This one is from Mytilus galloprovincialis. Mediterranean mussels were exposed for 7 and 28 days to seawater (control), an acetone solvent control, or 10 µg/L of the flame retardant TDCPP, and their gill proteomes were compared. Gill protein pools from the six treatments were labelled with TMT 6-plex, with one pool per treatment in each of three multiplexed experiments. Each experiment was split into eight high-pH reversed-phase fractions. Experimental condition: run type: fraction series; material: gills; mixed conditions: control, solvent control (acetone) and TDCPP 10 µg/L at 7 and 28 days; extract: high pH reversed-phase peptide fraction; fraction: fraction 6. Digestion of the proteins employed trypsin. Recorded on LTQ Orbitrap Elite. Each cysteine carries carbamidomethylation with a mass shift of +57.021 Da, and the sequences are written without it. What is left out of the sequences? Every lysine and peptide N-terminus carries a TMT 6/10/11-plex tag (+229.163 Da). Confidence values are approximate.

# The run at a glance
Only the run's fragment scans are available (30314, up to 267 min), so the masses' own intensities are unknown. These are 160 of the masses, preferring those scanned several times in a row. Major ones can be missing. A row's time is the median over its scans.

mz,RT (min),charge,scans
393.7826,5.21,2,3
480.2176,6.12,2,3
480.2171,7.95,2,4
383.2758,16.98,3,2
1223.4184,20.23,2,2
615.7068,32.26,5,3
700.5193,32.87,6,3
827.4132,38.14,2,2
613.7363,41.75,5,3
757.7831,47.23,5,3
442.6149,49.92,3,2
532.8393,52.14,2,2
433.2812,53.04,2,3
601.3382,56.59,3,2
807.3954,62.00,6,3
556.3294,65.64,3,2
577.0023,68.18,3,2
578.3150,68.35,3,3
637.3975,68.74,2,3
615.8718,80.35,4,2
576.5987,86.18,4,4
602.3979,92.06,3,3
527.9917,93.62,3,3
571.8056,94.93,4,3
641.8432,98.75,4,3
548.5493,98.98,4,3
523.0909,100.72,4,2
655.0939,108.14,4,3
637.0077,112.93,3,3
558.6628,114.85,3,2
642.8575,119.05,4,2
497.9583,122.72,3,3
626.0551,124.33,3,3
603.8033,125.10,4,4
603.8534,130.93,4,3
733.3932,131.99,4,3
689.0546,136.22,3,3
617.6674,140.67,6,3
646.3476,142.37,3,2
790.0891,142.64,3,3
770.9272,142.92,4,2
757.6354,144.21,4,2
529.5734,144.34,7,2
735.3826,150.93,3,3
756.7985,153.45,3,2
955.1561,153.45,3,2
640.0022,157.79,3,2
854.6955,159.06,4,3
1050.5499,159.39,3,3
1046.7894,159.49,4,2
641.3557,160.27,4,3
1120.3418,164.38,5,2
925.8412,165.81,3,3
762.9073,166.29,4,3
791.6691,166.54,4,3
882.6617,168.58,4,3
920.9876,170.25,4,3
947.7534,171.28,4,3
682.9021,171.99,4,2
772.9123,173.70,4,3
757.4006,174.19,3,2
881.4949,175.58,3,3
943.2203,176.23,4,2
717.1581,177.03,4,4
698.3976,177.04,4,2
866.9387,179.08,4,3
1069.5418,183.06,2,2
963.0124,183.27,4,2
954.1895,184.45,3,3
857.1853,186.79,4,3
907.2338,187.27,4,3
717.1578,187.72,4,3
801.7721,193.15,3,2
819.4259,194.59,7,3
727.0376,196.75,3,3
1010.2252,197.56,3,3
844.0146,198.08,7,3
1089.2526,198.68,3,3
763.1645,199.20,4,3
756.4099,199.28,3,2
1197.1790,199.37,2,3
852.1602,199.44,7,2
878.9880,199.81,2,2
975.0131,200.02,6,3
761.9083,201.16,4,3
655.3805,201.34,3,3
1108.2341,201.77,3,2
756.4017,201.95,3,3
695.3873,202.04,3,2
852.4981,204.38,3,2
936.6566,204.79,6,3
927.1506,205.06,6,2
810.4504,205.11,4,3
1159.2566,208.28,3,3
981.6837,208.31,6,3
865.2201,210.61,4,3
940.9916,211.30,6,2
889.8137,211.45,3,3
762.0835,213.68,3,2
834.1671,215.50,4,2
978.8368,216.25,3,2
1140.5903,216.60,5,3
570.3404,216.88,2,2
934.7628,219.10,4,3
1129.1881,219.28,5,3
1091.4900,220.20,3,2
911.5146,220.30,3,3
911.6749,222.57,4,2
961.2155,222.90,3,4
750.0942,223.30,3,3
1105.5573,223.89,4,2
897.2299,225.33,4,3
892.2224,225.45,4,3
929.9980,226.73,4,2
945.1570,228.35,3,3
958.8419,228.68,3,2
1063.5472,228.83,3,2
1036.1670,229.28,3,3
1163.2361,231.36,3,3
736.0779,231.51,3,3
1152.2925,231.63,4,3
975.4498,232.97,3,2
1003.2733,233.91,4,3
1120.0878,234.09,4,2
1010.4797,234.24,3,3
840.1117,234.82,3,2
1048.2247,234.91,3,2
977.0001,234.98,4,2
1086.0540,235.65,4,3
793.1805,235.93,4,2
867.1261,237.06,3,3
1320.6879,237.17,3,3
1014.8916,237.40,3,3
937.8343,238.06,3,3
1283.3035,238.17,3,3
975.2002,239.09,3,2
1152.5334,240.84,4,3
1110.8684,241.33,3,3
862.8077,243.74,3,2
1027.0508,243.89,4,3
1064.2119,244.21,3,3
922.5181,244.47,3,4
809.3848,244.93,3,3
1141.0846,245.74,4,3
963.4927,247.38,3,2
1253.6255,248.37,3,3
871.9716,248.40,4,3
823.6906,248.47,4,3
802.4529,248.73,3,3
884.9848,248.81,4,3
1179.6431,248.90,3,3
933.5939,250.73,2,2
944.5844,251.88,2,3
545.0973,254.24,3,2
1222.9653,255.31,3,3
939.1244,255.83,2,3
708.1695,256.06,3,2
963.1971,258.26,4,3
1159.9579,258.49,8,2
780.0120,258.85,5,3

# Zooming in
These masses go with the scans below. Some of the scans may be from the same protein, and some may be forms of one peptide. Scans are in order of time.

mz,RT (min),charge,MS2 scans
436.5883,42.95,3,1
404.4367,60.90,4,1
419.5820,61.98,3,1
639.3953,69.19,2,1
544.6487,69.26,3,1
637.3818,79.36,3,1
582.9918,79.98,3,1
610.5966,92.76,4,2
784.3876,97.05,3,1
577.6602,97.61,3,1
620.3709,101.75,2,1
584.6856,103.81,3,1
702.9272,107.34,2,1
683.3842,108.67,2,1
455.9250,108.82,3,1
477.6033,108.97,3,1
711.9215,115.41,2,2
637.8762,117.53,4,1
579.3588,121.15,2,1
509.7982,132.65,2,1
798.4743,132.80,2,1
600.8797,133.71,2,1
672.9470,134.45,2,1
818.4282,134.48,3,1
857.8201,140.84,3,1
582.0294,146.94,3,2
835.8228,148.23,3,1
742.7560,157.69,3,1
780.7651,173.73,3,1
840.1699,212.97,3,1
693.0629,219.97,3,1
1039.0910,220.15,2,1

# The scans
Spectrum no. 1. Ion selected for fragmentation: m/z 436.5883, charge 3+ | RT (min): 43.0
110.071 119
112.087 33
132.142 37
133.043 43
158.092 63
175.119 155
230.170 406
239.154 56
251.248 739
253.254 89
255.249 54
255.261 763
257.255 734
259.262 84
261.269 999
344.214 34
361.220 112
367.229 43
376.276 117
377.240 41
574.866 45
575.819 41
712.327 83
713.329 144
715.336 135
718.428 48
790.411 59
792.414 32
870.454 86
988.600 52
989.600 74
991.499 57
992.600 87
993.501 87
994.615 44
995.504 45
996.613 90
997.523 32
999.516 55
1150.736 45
Best hit: NMKDVSR
Match confidence: doubtful
From: Clathrin light chain (MGAL_10B073122, A0A8B6DB95), if the peptide is right
Peak labels: [(112.087, "imm R-NH3"), (158.092, "y1-NH3"), (175.119, "y1"), (230.170, "cleaved tag"), (344.214, "b1"), (361.220, "y3")]

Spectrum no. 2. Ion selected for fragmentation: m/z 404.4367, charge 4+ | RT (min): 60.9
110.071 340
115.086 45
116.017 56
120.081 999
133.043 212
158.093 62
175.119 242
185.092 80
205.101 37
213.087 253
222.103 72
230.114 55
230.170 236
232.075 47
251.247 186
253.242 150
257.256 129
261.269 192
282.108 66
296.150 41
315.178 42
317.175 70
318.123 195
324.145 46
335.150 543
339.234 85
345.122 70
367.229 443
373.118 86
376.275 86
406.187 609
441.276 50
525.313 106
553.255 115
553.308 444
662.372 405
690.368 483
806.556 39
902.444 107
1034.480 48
Best hit: HWHPDCFACR
Match confidence: confident
From: LIM zinc-binding domain-containing protein (MGAL_10B092248A, A0A8B6FBW2)
Peak labels: [(110.071, "imm H"), (120.081, "imm F"), (133.043, "imm C(cam)"), (158.093, "y1-NH3"), (175.119, "y1"), (185.092, "internal-PD-CO"), (213.087, "internal-PD"), (230.170, "cleaved tag"), (232.075, "internal-AC"), (296.150, "internal-WH-CO"), (318.123, "y2-NH3"), (324.145, "internal-WH"), (335.150, "y2"), (339.234, "a1"), (367.229, "b1"), (373.118, "internal-PDC"), (406.187, "y3"), (525.313, "a2"), (553.255, "y4"), (553.308, "b2"), (662.372, "a3"), (690.368, "b3"), (902.444, "b5")]

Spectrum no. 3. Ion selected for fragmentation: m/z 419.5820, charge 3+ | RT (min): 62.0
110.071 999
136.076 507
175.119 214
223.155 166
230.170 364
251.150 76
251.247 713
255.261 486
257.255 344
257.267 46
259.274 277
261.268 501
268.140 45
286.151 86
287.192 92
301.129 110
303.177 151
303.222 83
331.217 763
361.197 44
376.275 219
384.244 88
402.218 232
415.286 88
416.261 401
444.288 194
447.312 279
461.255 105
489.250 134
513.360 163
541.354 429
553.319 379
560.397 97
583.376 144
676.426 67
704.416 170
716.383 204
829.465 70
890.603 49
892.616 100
Best hit: TPLYHIQR
Match confidence: confident
From: ZP domain-containing protein (MGAL_10B089244, A0A8B6GJD2)
Peak labels: [(110.071, "imm H"), (136.076, "imm Y"), (175.119, "y1"), (223.155, "internal-HI-CO"), (230.170, "cleaved tag"), (251.150, "internal-HI"), (286.151, "y2-NH3"), (301.129, "internal-YH"), (303.177, "y2"), (303.222, "a1"), (331.217, "b1"), (416.261, "y3"), (513.360, "a3"), (541.354, "b3"), (553.319, "y4"), (676.426, "a4"), (704.416, "b4"), (716.383, "y5"), (829.465, "y6")]

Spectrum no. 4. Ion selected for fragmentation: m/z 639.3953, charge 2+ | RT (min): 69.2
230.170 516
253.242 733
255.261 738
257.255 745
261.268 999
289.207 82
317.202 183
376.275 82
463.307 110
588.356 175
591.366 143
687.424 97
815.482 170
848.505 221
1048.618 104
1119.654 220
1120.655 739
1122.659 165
Best hit: SIGTVQSK
Match confidence: confident
From: Integrin alpha 8 (MGAL_10B061262, A0A8B6HS10)
Peak labels: [(230.170, "cleaved tag"), (289.207, "a1"), (317.202, "b1"), (376.275, "y1"), (463.307, "y2"), (588.356, "b4"), (591.366, "y3"), (687.424, "b5"), (815.482, "b6"), (848.505, "y6")]

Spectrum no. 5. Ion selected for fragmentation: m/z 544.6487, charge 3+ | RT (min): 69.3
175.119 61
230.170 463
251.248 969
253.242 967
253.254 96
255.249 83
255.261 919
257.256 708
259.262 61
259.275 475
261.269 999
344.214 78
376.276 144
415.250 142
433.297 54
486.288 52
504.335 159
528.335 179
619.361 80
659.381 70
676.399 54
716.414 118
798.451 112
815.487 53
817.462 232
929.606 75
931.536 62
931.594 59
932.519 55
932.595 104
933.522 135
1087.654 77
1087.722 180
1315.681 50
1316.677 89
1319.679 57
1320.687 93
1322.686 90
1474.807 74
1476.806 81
Best hit: NALMRPTDAGK
Match confidence: confident
From: Uncharacterized protein (MGAL_10B021404, A0A8B6H4Z9)
Peak labels: [(230.170, "cleaved tag"), (344.214, "b1"), (376.276, "y1"), (415.250, "b2"), (433.297, "y2"), (504.335, "y3"), (528.335, "b3"), (619.361, "y4"), (659.381, "b4"), (798.451, "b5-NH3"), (817.462, "y6")]

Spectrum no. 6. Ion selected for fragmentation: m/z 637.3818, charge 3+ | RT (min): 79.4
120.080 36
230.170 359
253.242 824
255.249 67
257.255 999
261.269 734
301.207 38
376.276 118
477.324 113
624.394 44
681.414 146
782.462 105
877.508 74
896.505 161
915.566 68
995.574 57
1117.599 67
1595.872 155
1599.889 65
Best hit: AKEQVNTGFTK
Match confidence: confident
From: Protein kinase domain-containing protein (MGAL_10B008034, A0A8B6GFR8)
Peak labels: [(120.080, "imm F"), (230.170, "cleaved tag"), (301.207, "b1"), (376.276, "y1"), (477.324, "y2"), (624.394, "y3"), (681.414, "y4"), (782.462, "y5"), (896.505, "y6"), (915.566, "b4"), (995.574, "y7")]

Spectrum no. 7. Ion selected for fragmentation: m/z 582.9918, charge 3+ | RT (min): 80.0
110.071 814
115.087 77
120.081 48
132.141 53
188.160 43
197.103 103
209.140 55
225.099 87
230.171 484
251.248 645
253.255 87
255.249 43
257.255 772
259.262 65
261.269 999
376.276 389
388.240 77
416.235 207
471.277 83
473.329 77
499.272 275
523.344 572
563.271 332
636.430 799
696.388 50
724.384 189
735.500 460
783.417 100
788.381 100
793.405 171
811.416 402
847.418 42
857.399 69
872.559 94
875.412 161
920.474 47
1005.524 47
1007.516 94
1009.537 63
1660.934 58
Best hit: GEM(ox)PQSHVIFK
Match confidence: confident
From: Uncharacterized protein (MGAL_10B084488, A0A8B6G2Q0)
Peak labels: [(110.071, "imm H"), (120.081, "imm F"), (197.103, "internal-SH-CO"), (225.099, "internal-SH"), (230.171, "cleaved tag"), (376.276, "y1"), (388.240, "a2"), (416.235, "b2"), (499.272, "b3-CH4SO"), (523.344, "y2"), (563.271, "b3"), (636.430, "y3"), (724.384, "b5-CH4SO"), (735.500, "y4"), (788.381, "b5"), (811.416, "b6-CH4SO"), (847.418, "a6"), (857.399, "b6-H2O"), (872.559, "y5"), (875.412, "b6")]

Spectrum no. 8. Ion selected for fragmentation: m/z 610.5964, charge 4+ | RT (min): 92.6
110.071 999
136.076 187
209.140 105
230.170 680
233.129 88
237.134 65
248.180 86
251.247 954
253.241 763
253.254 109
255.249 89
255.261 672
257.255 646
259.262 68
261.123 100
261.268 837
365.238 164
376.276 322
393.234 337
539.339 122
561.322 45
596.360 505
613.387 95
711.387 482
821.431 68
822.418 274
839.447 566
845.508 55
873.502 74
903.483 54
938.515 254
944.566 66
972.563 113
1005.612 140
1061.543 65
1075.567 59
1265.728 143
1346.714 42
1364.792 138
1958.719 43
Best hit: YPASKPYVHVQDGYK
Match confidence: confident
From: Uncharacterized protein (MGAL_10B021404, A0A8B6H4Z9)
Peak labels: [(110.071, "imm H"), (136.076, "imm Y"), (209.140, "internal-VH-CO"), (230.170, "cleaved tag"), (233.129, "internal-PY-CO"), (237.134, "internal-VH"), (261.123, "internal-PY"), (365.238, "a1"), (376.276, "y1"), (393.234, "b1"), (539.339, "y2"), (561.322, "b3"), (596.360, "y3"), (613.387, "internal-PASK"), (711.387, "y4"), (821.431, "y5-H2O"), (822.418, "y5-NH3"), (839.447, "y5"), (873.502, "internal-PASKPY"), (938.515, "y6"), (1005.612, "b5"), (1075.567, "y7"), (1265.728, "b7"), (1364.792, "b8")]

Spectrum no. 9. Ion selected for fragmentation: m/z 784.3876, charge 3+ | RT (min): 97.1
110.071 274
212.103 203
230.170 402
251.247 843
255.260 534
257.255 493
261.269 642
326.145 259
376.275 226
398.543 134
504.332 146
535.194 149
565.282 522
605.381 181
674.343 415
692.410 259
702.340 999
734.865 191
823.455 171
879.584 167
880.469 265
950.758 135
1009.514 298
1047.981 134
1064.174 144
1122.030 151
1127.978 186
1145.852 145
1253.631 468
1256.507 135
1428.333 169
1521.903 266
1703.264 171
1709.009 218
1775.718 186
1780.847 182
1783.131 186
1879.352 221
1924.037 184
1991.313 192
Best hit: DGYHPNNAPFEGMSTQK
Match confidence: confident
From: Uncharacterized protein (MGAL_10B021404, A0A8B6H4Z9)
Peak labels: [(110.071, "imm H"), (230.170, "cleaved tag"), (326.145, "internal-PNN"), (376.275, "y1"), (504.332, "y2"), (565.282, "b3"), (605.381, "y3"), (674.343, "a4"), (692.410, "y4"), (702.340, "b4"), (823.455, "y5"), (880.469, "y6"), (1009.514, "y7"), (1253.631, "y9")]

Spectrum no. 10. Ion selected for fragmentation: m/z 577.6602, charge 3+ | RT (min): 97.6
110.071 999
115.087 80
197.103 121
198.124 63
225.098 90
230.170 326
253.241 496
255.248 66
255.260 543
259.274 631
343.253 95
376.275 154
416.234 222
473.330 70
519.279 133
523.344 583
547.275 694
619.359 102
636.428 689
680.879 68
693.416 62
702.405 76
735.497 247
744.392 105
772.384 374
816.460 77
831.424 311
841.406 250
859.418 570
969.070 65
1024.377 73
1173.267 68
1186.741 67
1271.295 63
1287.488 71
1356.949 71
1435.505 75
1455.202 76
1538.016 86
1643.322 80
Relative to scan 7, the neutral mass is about 15.99 Da lighter. The peaks in common include that scan's b2, y1, y2, y3 and y4. Shifted by that mass: that scan's b3 to 547.275, b5 to 772.384, b6 to 859.418.
Best hit: GEMPQSHVIFK
Match confidence: confident
From: Uncharacterized protein (MGAL_10B084488, A0A8B6G2Q0)
Peak labels: [(110.071, "imm H"), (197.103, "internal-SH-CO"), (225.098, "internal-SH"), (230.170, "cleaved tag"), (376.275, "y1"), (416.234, "b2"), (519.279, "a3"), (523.344, "y2"), (547.275, "b3"), (636.428, "y3"), (735.497, "y4"), (744.392, "a5"), (772.384, "b5"), (831.424, "a6"), (841.406, "b6-H2O"), (859.418, "b6")]

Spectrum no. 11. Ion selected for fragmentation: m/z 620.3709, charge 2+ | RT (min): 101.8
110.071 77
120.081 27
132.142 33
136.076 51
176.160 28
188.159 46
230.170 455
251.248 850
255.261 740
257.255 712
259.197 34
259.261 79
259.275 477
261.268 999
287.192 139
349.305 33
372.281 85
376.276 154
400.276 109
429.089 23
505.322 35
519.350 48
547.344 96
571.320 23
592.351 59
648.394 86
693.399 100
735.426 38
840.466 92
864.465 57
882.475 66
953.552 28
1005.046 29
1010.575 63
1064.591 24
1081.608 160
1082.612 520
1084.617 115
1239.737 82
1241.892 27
Best hit: GLFTSEK
Match confidence: confident
From: La-related protein 4 (MGAL_10B001588, A0A8B6GJL5)
Peak labels: [(120.081, "imm F"), (230.170, "cleaved tag"), (259.197, "a1"), (287.192, "b1"), (372.281, "a2"), (376.276, "y1"), (400.276, "b2"), (505.322, "y2"), (519.350, "a3"), (547.344, "b3"), (592.351, "y3"), (648.394, "b4"), (693.399, "y4"), (735.426, "b5"), (840.466, "y5"), (864.465, "b6"), (953.552, "y6"), (1239.737, "parent")]

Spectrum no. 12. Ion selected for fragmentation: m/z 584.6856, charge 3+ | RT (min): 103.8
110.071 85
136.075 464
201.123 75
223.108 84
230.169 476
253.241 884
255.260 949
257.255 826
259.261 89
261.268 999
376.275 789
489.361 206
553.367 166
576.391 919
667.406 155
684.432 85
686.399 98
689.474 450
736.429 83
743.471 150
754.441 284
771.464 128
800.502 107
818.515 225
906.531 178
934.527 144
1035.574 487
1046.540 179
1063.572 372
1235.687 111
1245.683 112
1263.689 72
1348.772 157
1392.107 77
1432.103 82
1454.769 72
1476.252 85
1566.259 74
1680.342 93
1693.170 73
Best hit: RALNSYELSIK
Match confidence: confident
From: Large ribosomal subunit protein uL29 (MGAL_10B068242, A0A8B6EN17)
Peak labels: [(136.075, "imm Y"), (201.123, "internal-LS"), (230.169, "cleaved tag"), (376.275, "y1"), (489.361, "y2"), (553.367, "b3-NH3"), (576.391, "y3"), (667.406, "b4-NH3"), (684.432, "b4"), (689.474, "y4"), (743.471, "a5"), (754.441, "b5-NH3"), (771.464, "b5"), (800.502, "y5-H2O"), (818.515, "y5"), (906.531, "a6"), (934.527, "b6"), (1035.574, "a7"), (1046.540, "b7-NH3"), (1063.572, "b7"), (1235.687, "a9"), (1245.683, "b9-H2O"), (1263.689, "b9"), (1348.772, "y10-H2O")]

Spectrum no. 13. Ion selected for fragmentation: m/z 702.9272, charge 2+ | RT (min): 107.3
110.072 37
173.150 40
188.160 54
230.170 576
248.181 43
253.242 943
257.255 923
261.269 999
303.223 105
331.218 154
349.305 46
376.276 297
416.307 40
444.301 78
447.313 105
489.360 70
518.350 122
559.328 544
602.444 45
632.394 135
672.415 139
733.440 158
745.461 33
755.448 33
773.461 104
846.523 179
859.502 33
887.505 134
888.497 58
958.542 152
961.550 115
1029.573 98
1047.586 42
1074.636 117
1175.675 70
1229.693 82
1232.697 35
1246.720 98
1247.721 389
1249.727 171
Best hit: TLDLTNAAK
Match confidence: confident
From: Tubulin polymerization-promoting protein family member 3 (MGAL_10B070910, A0A8B6EIH5)
Peak labels: [(230.170, "cleaved tag"), (303.223, "a1"), (331.218, "b1"), (376.276, "y1"), (416.307, "a2"), (444.301, "b2"), (447.313, "y2"), (518.350, "y3"), (559.328, "b3"), (632.394, "y4"), (672.415, "b4"), (733.440, "y5"), (745.461, "a5"), (755.448, "b5-H2O"), (773.461, "b5"), (846.523, "y6"), (887.505, "b6"), (958.542, "b7"), (961.550, "y7"), (1029.573, "b8"), (1074.636, "y8")]

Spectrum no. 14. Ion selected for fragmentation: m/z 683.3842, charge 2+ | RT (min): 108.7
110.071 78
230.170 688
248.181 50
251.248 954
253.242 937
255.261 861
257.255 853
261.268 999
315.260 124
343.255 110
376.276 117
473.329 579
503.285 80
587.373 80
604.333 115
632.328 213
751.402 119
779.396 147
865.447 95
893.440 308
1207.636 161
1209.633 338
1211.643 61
Best hit: LCEFNPK
Match confidence: confident
From: Clathrin light chain (MGAL_10B073122, A0A8B6DB95)
Peak labels: [(230.170, "cleaved tag"), (315.260, "a1"), (343.255, "b1"), (376.276, "y1"), (473.329, "y2"), (503.285, "b2"), (587.373, "y3"), (604.333, "a3"), (632.328, "b3"), (751.402, "a4"), (779.396, "b4"), (865.447, "a5"), (893.440, "b5")]

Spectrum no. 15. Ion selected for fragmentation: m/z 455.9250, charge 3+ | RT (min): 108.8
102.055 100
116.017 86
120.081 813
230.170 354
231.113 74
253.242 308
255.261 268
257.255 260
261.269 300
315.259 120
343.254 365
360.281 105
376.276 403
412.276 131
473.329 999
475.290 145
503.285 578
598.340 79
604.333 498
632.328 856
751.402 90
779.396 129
Same neutral mass as scan 14, at another charge and at about the same time. The peaks in common include that scan's b1, b2, b3, b4, y1 and y2.
Best hit: LCEFNPK
Match confidence: confident
From: Clathrin light chain (MGAL_10B073122, A0A8B6DB95)
Peak labels: [(102.055, "imm E"), (120.081, "imm F"), (230.170, "cleaved tag"), (315.259, "a1"), (343.254, "b1"), (376.276, "y1"), (473.329, "y2"), (475.290, "a2"), (503.285, "b2"), (604.333, "a3"), (632.328, "b3"), (751.402, "a4"), (779.396, "b4")]

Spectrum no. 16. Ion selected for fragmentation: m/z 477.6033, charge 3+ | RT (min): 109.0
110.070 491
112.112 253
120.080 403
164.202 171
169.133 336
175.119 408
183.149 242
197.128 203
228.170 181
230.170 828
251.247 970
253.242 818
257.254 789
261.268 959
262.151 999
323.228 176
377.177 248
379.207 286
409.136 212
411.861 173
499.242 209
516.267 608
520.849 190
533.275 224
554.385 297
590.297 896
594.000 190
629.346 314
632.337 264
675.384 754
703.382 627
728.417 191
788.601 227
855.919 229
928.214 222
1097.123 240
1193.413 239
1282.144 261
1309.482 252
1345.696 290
Best hit: STDGLVIHFGR
Match confidence: confident
From: Death domain-containing protein (MGAL_10B063357, A0A8B6GHJ2)
Peak labels: [(110.070, "imm H"), (120.080, "imm F"), (175.119, "y1"), (230.170, "cleaved tag"), (379.207, "y3"), (499.242, "y4-NH3"), (516.267, "y4"), (533.275, "b3"), (590.297, "b4"), (629.346, "y5"), (675.384, "a5"), (703.382, "b5"), (728.417, "y6")]

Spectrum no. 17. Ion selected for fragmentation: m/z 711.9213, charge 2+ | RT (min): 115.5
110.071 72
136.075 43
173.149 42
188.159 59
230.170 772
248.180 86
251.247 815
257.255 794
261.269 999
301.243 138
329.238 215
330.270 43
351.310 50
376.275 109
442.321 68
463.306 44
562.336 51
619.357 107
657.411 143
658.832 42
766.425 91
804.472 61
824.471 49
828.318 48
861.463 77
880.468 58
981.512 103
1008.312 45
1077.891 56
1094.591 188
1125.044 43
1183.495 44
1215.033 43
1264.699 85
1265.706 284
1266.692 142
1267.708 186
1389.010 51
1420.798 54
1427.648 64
Best hit: VLTNFGGEK
Match confidence: confident
From: Chromodomain-helicase-DNA-binding protein 4 (MGAL_10B093480, A0A8B6G4I7)
Peak labels: [(230.170, "cleaved tag"), (301.243, "a1"), (329.238, "b1"), (376.275, "y1"), (442.321, "b2"), (562.336, "y3"), (619.357, "y4"), (657.411, "b4"), (766.425, "y5"), (804.472, "b5"), (880.468, "y6"), (981.512, "y7"), (1094.591, "y8")]

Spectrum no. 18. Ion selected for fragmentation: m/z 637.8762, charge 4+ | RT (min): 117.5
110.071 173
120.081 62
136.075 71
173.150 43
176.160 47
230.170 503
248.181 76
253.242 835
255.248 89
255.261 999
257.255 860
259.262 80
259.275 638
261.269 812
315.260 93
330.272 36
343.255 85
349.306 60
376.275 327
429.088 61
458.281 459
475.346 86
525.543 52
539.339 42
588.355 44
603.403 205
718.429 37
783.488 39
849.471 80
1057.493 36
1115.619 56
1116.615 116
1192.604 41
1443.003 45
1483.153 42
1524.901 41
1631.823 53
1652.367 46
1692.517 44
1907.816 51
Best hit: LDPSKKDEVMDQVK
Match confidence: confident
From: Mitochondrial import inner membrane translocase subunit (MGAL_10B008622, A0A8B6FGV3)
Peak labels: [(230.170, "cleaved tag"), (315.260, "a1"), (343.255, "b1"), (376.275, "y1"), (458.281, "b2"), (475.346, "y2"), (603.403, "y3"), (718.429, "y4"), (849.471, "y5"), (1192.604, "y8")]

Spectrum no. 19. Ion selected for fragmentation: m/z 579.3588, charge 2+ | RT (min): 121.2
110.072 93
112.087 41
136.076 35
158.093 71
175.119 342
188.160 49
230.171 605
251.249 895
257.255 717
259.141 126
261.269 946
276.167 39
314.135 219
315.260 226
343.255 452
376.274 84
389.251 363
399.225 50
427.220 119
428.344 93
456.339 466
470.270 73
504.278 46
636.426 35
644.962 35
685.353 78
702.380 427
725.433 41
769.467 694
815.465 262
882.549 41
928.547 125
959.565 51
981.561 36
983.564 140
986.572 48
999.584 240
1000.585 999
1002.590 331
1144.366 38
Best hit: LLPTDITR
Match confidence: confident
From: Lipase maturation factor (MGAL_10B069507, A0A8B6HSL3)
Peak labels: [(112.087, "imm R-NH3"), (158.093, "y1-NH3"), (175.119, "y1"), (230.171, "cleaved tag"), (259.141, "y2-NH3"), (276.167, "y2"), (314.135, "internal-PTD"), (315.260, "a1"), (343.255, "b1"), (389.251, "y3"), (427.220, "internal-LPTD"), (428.344, "a2"), (456.339, "b2"), (504.278, "y4"), (636.426, "b4-H2O"), (685.353, "y6-NH3"), (702.380, "y6"), (769.467, "b5"), (815.465, "y7"), (882.549, "b6")]

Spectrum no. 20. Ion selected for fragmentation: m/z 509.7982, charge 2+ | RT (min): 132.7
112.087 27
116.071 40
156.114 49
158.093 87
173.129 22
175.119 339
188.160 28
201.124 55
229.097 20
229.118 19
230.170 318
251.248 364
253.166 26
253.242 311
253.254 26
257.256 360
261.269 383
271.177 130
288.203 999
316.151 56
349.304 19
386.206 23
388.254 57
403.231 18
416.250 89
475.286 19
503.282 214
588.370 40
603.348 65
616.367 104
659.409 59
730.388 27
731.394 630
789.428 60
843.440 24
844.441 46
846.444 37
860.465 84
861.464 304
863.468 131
Best hit: unassigned

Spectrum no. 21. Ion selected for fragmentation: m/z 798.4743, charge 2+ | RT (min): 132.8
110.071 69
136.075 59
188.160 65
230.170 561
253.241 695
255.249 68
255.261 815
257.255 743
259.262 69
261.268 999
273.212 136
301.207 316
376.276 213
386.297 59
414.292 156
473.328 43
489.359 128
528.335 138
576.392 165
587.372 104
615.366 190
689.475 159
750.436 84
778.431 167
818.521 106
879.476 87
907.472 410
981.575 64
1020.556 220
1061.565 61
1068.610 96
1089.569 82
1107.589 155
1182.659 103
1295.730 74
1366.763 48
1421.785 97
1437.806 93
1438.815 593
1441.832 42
Compared with scan 12, this peptide measures about 156.10 Da lighter. Shared peaks include that scan's y1, y2, y3, y4 and y5. Shifted by that mass: scan 12's b4 to 528.335 (b3 here), b5 to 615.366 (b4 here), b6 to 778.431 (b5 here), b7 to 907.472 (b6 here), b9 to 1107.589 (b8 here).
Best hit: ALNSYELSIK
Match confidence: confident
From: Large ribosomal subunit protein uL29 (MGAL_10B068242, A0A8B6EN17)
Peak labels: [(136.075, "imm Y"), (230.170, "cleaved tag"), (273.212, "a1"), (301.207, "b1"), (376.276, "y1"), (386.297, "a2"), (414.292, "b2"), (489.359, "y2"), (528.335, "b3"), (576.392, "y3"), (587.372, "a4"), (615.366, "b4"), (689.475, "y4"), (750.436, "a5"), (778.431, "b5"), (818.521, "y5"), (879.476, "a6"), (907.472, "b6"), (981.575, "y6"), (1020.556, "b7"), (1068.610, "y7"), (1089.569, "b8-H2O"), (1107.589, "b8"), (1182.659, "y8"), (1295.730, "y9")]

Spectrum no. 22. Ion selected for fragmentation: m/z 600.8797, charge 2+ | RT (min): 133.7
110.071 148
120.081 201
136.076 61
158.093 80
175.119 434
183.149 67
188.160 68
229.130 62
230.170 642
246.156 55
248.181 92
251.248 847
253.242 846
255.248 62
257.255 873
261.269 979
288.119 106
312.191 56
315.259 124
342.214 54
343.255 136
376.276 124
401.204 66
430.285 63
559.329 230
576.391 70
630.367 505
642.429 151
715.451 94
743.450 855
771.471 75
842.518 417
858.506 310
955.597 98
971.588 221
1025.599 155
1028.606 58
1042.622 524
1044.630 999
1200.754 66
Best hit: LSEALVLAR
Match confidence: confident
From: U2A'/phosphoprotein 32 family A C-terminal domain-containing protein (MGAL_10B067579, A0A8B6CT03)
Peak labels: [(158.093, "y1-NH3"), (175.119, "y1"), (229.130, "y2-NH3"), (230.170, "cleaved tag"), (246.156, "y2"), (288.119, "internal-SEA"), (315.259, "a1"), (342.214, "y3-NH3"), (343.255, "b1"), (401.204, "internal-SEAL"), (430.285, "b2"), (559.329, "b3"), (630.367, "b4"), (642.429, "y6"), (715.451, "a5"), (743.450, "b5"), (771.471, "y7"), (842.518, "b6"), (858.506, "y8"), (955.597, "b7"), (1200.754, "parent")]

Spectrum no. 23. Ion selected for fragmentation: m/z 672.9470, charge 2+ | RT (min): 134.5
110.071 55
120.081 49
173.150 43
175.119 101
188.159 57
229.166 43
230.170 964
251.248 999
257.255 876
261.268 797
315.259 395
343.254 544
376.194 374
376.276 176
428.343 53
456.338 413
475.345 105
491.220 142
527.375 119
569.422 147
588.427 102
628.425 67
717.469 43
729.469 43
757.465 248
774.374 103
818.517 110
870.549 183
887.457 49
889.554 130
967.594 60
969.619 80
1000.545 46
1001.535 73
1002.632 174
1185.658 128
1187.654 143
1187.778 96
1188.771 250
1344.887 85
Best hit: ILATEIVK
Match confidence: confident
From: Charged multivesicular body protein 3 (MGAL_10B085730, A0A8B6DAR3)
Peak labels: [(230.170, "cleaved tag"), (315.259, "a1"), (343.254, "b1"), (376.276, "y1"), (428.343, "a2"), (456.338, "b2"), (475.345, "y2"), (527.375, "b3"), (588.427, "y3"), (628.425, "b4"), (717.469, "y4"), (729.469, "a5"), (757.465, "b5"), (818.517, "y5"), (870.549, "b6"), (889.554, "y6"), (969.619, "b7"), (1002.632, "y7"), (1344.887, "parent")]

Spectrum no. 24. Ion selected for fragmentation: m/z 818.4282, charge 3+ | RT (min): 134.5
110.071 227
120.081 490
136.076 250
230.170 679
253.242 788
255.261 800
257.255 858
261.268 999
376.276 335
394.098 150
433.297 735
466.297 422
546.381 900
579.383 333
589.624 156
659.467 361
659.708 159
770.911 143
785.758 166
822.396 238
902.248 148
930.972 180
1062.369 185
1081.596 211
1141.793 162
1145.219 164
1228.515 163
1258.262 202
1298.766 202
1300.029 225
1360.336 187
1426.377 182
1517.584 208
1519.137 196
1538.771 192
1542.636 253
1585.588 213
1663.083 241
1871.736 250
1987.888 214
Best hit: VHLSSNNEDFGSDYIIGK
Match confidence: fairly confident
From: Integrin alpha 8 (MGAL_10B061262, A0A8B6HS10)
Peak labels: [(110.071, "imm H"), (120.081, "imm F"), (136.076, "imm Y"), (230.170, "cleaved tag"), (376.276, "y1"), (433.297, "y2"), (466.297, "b2"), (546.381, "y3"), (579.383, "b3"), (659.467, "y4"), (1081.596, "y8")]

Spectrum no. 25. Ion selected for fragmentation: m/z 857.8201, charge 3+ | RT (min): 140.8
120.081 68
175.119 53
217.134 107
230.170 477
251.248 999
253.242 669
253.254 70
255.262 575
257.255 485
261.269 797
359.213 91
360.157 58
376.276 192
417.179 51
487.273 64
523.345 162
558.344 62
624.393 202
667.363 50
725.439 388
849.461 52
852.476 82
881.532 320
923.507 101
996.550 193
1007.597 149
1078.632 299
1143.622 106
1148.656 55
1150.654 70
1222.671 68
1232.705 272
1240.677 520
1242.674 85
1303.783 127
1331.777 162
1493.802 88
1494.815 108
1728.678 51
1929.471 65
Best hit: EQYKAPGVPFDGVTTFK
Match confidence: confident
From: Uncharacterized protein (MGAL_10B021404, A0A8B6H4Z9)
Peak labels: [(120.081, "imm F"), (230.170, "cleaved tag"), (359.213, "b1"), (360.157, "internal-PFD"), (376.276, "y1"), (417.179, "internal-PFDG"), (487.273, "b2"), (523.345, "y2"), (624.393, "y3"), (725.439, "y4"), (881.532, "y6"), (996.550, "y7"), (1007.597, "b4"), (1078.632, "b5"), (1143.622, "y8"), (1222.671, "y9-H2O"), (1232.705, "b7"), (1240.677, "y9"), (1303.783, "a8"), (1331.777, "b8")]

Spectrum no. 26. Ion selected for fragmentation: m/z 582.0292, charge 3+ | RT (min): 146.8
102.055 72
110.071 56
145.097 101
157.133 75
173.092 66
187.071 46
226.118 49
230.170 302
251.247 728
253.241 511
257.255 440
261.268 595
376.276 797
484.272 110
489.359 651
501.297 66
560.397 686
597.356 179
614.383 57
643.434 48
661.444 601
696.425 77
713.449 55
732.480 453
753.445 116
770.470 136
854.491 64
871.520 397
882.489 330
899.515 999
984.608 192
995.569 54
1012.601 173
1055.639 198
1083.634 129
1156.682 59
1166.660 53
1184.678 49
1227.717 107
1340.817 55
Best hit: RDLVGELATAIK
Match confidence: confident
From: alpha-L-fucosidase (MGAL_10B013050, A0A8B6C168)
Peak labels: [(102.055, "imm E"), (145.097, "internal-AT-CO"), (173.092, "internal-AT"), (187.071, "internal-GE"), (230.170, "cleaved tag"), (376.276, "y1"), (484.272, "b2-NH3"), (489.359, "y2"), (501.297, "b2"), (560.397, "y3"), (597.356, "b3-NH3"), (614.383, "b3"), (643.434, "y4-H2O"), (661.444, "y4"), (696.425, "b4-NH3"), (713.449, "b4"), (732.480, "y5"), (753.445, "b5-NH3"), (770.470, "b5"), (871.520, "a6"), (882.489, "b6-NH3"), (899.515, "b6"), (984.608, "a7"), (995.569, "b7-NH3"), (1012.601, "b7"), (1055.639, "a8"), (1083.634, "b8"), (1156.682, "a9"), (1184.678, "b9")]

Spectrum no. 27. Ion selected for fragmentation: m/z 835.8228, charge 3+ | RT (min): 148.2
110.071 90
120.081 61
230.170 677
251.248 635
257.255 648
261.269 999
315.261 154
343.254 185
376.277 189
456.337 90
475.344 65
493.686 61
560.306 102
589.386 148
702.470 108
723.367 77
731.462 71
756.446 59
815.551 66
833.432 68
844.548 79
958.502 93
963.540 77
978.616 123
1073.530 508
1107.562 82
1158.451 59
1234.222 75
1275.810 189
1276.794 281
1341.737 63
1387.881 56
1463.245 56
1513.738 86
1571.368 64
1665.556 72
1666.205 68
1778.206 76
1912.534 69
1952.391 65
Best hit: IINADSDDPKYIINVK
Match confidence: confident
From: 26S proteasome regulatory subunit 7 (MGAL_10B022921, A0A8B6D816)
Peak labels: [(230.170, "cleaved tag"), (315.261, "a1"), (343.254, "b1"), (376.277, "y1"), (456.337, "b2"), (475.344, "y2"), (589.386, "y3"), (702.470, "y4"), (731.462, "internal-PKYI"), (756.446, "b5"), (815.551, "y5"), (844.548, "internal-PKYII"), (958.502, "b7"), (978.616, "y6"), (1073.530, "b8")]

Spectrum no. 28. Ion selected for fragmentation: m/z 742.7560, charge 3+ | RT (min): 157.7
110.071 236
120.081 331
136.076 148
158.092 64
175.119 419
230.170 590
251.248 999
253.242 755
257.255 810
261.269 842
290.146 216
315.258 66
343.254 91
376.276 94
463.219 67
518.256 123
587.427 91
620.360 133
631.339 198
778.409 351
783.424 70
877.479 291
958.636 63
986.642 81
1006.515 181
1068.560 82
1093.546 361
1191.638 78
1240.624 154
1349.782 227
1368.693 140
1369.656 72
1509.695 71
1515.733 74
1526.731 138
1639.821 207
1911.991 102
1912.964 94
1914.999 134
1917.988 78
Best hit: KLGTGAFSEVFLVEDR
Match confidence: confident
From: Calcium/calmodulin-dependent protein kinase I (MGAL_10B047598, A0A8B6FF29)
Peak labels: [(120.081, "imm F"), (158.092, "y1-NH3"), (175.119, "y1"), (230.170, "cleaved tag"), (290.146, "y2"), (463.219, "internal-FSEV"), (518.256, "y4"), (587.427, "b1"), (631.339, "y5"), (778.409, "y6"), (877.479, "y7"), (986.642, "b6"), (1006.515, "y8"), (1093.546, "y9"), (1240.624, "y10"), (1349.782, "b9"), (1368.693, "y12"), (1526.731, "y14"), (1639.821, "y15")]

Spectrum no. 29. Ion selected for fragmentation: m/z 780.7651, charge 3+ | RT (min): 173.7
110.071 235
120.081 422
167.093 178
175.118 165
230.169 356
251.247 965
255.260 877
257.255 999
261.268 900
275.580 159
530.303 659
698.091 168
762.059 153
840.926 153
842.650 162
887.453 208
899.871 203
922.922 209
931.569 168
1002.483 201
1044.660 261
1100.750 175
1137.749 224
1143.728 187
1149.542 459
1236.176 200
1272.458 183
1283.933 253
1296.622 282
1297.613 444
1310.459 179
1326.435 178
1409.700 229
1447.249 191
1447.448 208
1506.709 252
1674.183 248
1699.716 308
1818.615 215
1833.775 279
Best hit: KACIIFFDEIDAVGGAR
Match confidence: fairly confident
From: 26S proteasome regulatory subunit 7 (MGAL_10B022921, A0A8B6D816)
Peak labels: [(120.081, "imm F"), (175.118, "y1"), (230.169, "cleaved tag"), (530.303, "y6"), (887.453, "y9"), (931.569, "b4"), (1002.483, "y10"), (1044.660, "b5"), (1149.542, "y11"), (1296.622, "y12"), (1409.700, "y13")]

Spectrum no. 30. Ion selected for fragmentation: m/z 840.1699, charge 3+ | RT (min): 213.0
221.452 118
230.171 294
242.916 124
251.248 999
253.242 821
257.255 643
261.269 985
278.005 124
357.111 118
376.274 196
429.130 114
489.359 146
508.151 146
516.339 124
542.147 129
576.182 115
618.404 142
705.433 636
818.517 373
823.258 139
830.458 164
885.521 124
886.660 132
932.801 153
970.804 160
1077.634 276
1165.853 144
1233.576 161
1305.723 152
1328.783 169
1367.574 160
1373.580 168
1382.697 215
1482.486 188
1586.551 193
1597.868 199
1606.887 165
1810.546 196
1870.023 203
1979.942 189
Best hit: DGKIDIIDLSTALSELK
Match confidence: confident
From: Solute carrier family 25 (Mitochondrial phosphate transporter), member 23/24/25/41 (MGAL_10B016271, A0A8B6GJA5)
Peak labels: [(230.171, "cleaved tag"), (376.274, "y1"), (489.359, "y2"), (618.404, "y3"), (705.433, "y4"), (818.517, "y5"), (1077.634, "y8"), (1328.783, "b8")]

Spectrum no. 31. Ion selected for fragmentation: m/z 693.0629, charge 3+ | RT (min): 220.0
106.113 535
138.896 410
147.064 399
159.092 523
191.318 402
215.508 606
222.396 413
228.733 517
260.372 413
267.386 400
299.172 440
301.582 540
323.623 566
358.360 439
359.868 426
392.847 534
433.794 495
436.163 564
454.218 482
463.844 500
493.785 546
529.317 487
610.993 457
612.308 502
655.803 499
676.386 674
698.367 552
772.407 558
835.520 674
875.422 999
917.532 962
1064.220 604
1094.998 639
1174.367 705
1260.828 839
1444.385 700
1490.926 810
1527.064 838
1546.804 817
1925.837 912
Best hit: VEAFIAGWGLDEALK
Match confidence: tentative
From: phosphoenolpyruvate mutase (MGAL_10B037203, A0A8B6HP01), if the peptide is right
Peak labels: [(159.092, "imm W"), (529.317, "b3"), (676.386, "b4"), (917.532, "b7")]

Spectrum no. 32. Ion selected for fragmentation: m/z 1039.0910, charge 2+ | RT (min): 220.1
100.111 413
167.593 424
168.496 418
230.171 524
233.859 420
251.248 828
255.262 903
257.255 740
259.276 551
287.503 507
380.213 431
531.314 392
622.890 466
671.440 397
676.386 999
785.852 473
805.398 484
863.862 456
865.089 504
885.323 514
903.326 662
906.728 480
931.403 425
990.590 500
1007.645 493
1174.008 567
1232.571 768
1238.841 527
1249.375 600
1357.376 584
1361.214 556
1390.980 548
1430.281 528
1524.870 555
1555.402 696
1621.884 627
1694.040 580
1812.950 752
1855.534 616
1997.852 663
Best hit: VEAFIAGWGLDEALK
Match confidence: tentative
From: phosphoenolpyruvate mutase (MGAL_10B037203, A0A8B6HP01), if the peptide is right
Peak labels: [(230.171, "cleaved tag"), (671.440, "y4-H2O"), (676.386, "b4")]

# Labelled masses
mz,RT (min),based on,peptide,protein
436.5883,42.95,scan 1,NMKDVSR (only a guess),"Clathrin light chain (A0A8B6DB95), if the peptide is right"
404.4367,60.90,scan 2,HWHPDCFACR,LIM zinc-binding domain-containing protein (A0A8B6FBW2)
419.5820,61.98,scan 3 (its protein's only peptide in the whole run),TPLYHIQR,ZP domain-containing protein (A0A8B6GJD2) (rests on one peptide)
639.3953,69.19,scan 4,SIGTVQSK,Integrin alpha 8 (A0A8B6HS10)
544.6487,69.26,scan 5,NALMRPTDAGK,Uncharacterized protein (A0A8B6H4Z9)
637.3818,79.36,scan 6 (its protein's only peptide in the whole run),AKEQVNTGFTK,Protein kinase domain-containing protein (A0A8B6GFR8) (rests on one peptide)
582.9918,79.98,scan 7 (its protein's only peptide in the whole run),GEM(ox)PQSHVIFK,Uncharacterized protein (A0A8B6G2Q0) (rests on one peptide)
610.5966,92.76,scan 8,YPASKPYVHVQDGYK,Uncharacterized protein (A0A8B6H4Z9)
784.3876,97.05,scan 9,DGYHPNNAPFEGMSTQK,Uncharacterized protein (A0A8B6H4Z9)
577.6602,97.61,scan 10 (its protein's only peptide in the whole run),GEMPQSHVIFK,Uncharacterized protein (A0A8B6G2Q0) (rests on one peptide)
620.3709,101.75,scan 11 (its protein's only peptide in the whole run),GLFTSEK,La-related protein 4 (A0A8B6GJL5) (rests on one peptide)
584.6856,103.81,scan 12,RALNSYELSIK,Large ribosomal subunit protein uL29 (A0A8B6EN17)
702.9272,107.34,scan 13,TLDLTNAAK,Tubulin polymerization-promoting protein family member 3 (A0A8B6EIH5)
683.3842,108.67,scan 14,LCEFNPK,Clathrin light chain (A0A8B6DB95)
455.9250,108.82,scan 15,LCEFNPK,Clathrin light chain (A0A8B6DB95)
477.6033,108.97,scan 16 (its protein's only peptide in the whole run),STDGLVIHFGR,Death domain-containing protein (A0A8B6GHJ2) (rests on one peptide)
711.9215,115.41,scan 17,VLTNFGGEK,Chromodomain-helicase-DNA-binding protein 4 (A0A8B6G4I7)
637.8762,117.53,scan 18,LDPSKKDEVMDQVK,Mitochondrial import inner membrane translocase subunit (A0A8B6FGV3)
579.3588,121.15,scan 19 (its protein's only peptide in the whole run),LLPTDITR,Lipase maturation factor (A0A8B6HSL3) (rests on one peptide)
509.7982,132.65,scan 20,unknown,-
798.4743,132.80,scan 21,ALNSYELSIK,Large ribosomal subunit protein uL29 (A0A8B6EN17)
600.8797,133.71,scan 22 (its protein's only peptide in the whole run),LSEALVLAR,U2A'/phosphoprotein 32 family A C-terminal domain-containing protein (A0A8B6CT03) (rests on one peptide)
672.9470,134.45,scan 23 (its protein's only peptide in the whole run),ILATEIVK,Charged multivesicular body protein 3 (A0A8B6DAR3) (rests on one peptide)
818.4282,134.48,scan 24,VHLSSNNEDFGSDYIIGK,Integrin alpha 8 (A0A8B6HS10)
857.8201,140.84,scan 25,EQYKAPGVPFDGVTTFK,Uncharacterized protein (A0A8B6H4Z9)
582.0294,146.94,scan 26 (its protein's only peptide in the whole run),RDLVGELATAIK,alpha-L-fucosidase (A0A8B6C168) (rests on one peptide)
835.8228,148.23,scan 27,IINADSDDPKYIINVK,26S proteasome regulatory subunit 7 (A0A8B6D816)
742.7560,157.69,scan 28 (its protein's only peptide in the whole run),KLGTGAFSEVFLVEDR,Calcium/calmodulin-dependent protein kinase I (A0A8B6FF29) (rests on one peptide)
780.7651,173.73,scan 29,KACIIFFDEIDAVGGAR,26S proteasome regulatory subunit 7 (A0A8B6D816)
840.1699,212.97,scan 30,DGKIDIIDLSTALSELK,"Solute carrier family 25 (Mitochondrial phosphate transporter), member 23/24/25/41 (A0A8B6GJA5)"
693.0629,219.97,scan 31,VEAFIAGWGLDEALK (uncertain),"phosphoenolpyruvate mutase (A0A8B6HP01), if the peptide is right"
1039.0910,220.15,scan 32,VEAFIAGWGLDEALK (uncertain),"phosphoenolpyruvate mutase (A0A8B6HP01), if the peptide is right"

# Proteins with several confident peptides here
- Scans 4 and 24: 2 peptides of Integrin alpha 8 (MGAL_10B061262, A0A8B6HS10). These scans cover residues 551-568 and 986-993 of its 1093 residues.
- Scans 5, 8, 9 and 25: 4 peptides of Uncharacterized protein (MGAL_10B021404, A0A8B6H4Z9). These scans cover residues 221-237, 277-291, 315-325 and 355-371 of its 449 residues.
- Scans 12 and 21: 2 peptides of Large ribosomal subunit protein uL29 (MGAL_10B068242, A0A8B6EN17). These scans cover residues 93-103 of its 123 residues.
- Scans 27 and 29: 2 peptides of 26S proteasome regulatory subunit 7 (MGAL_10B022921, A0A8B6D816). These scans cover residues 103-118 and 291-307 of its 456 residues.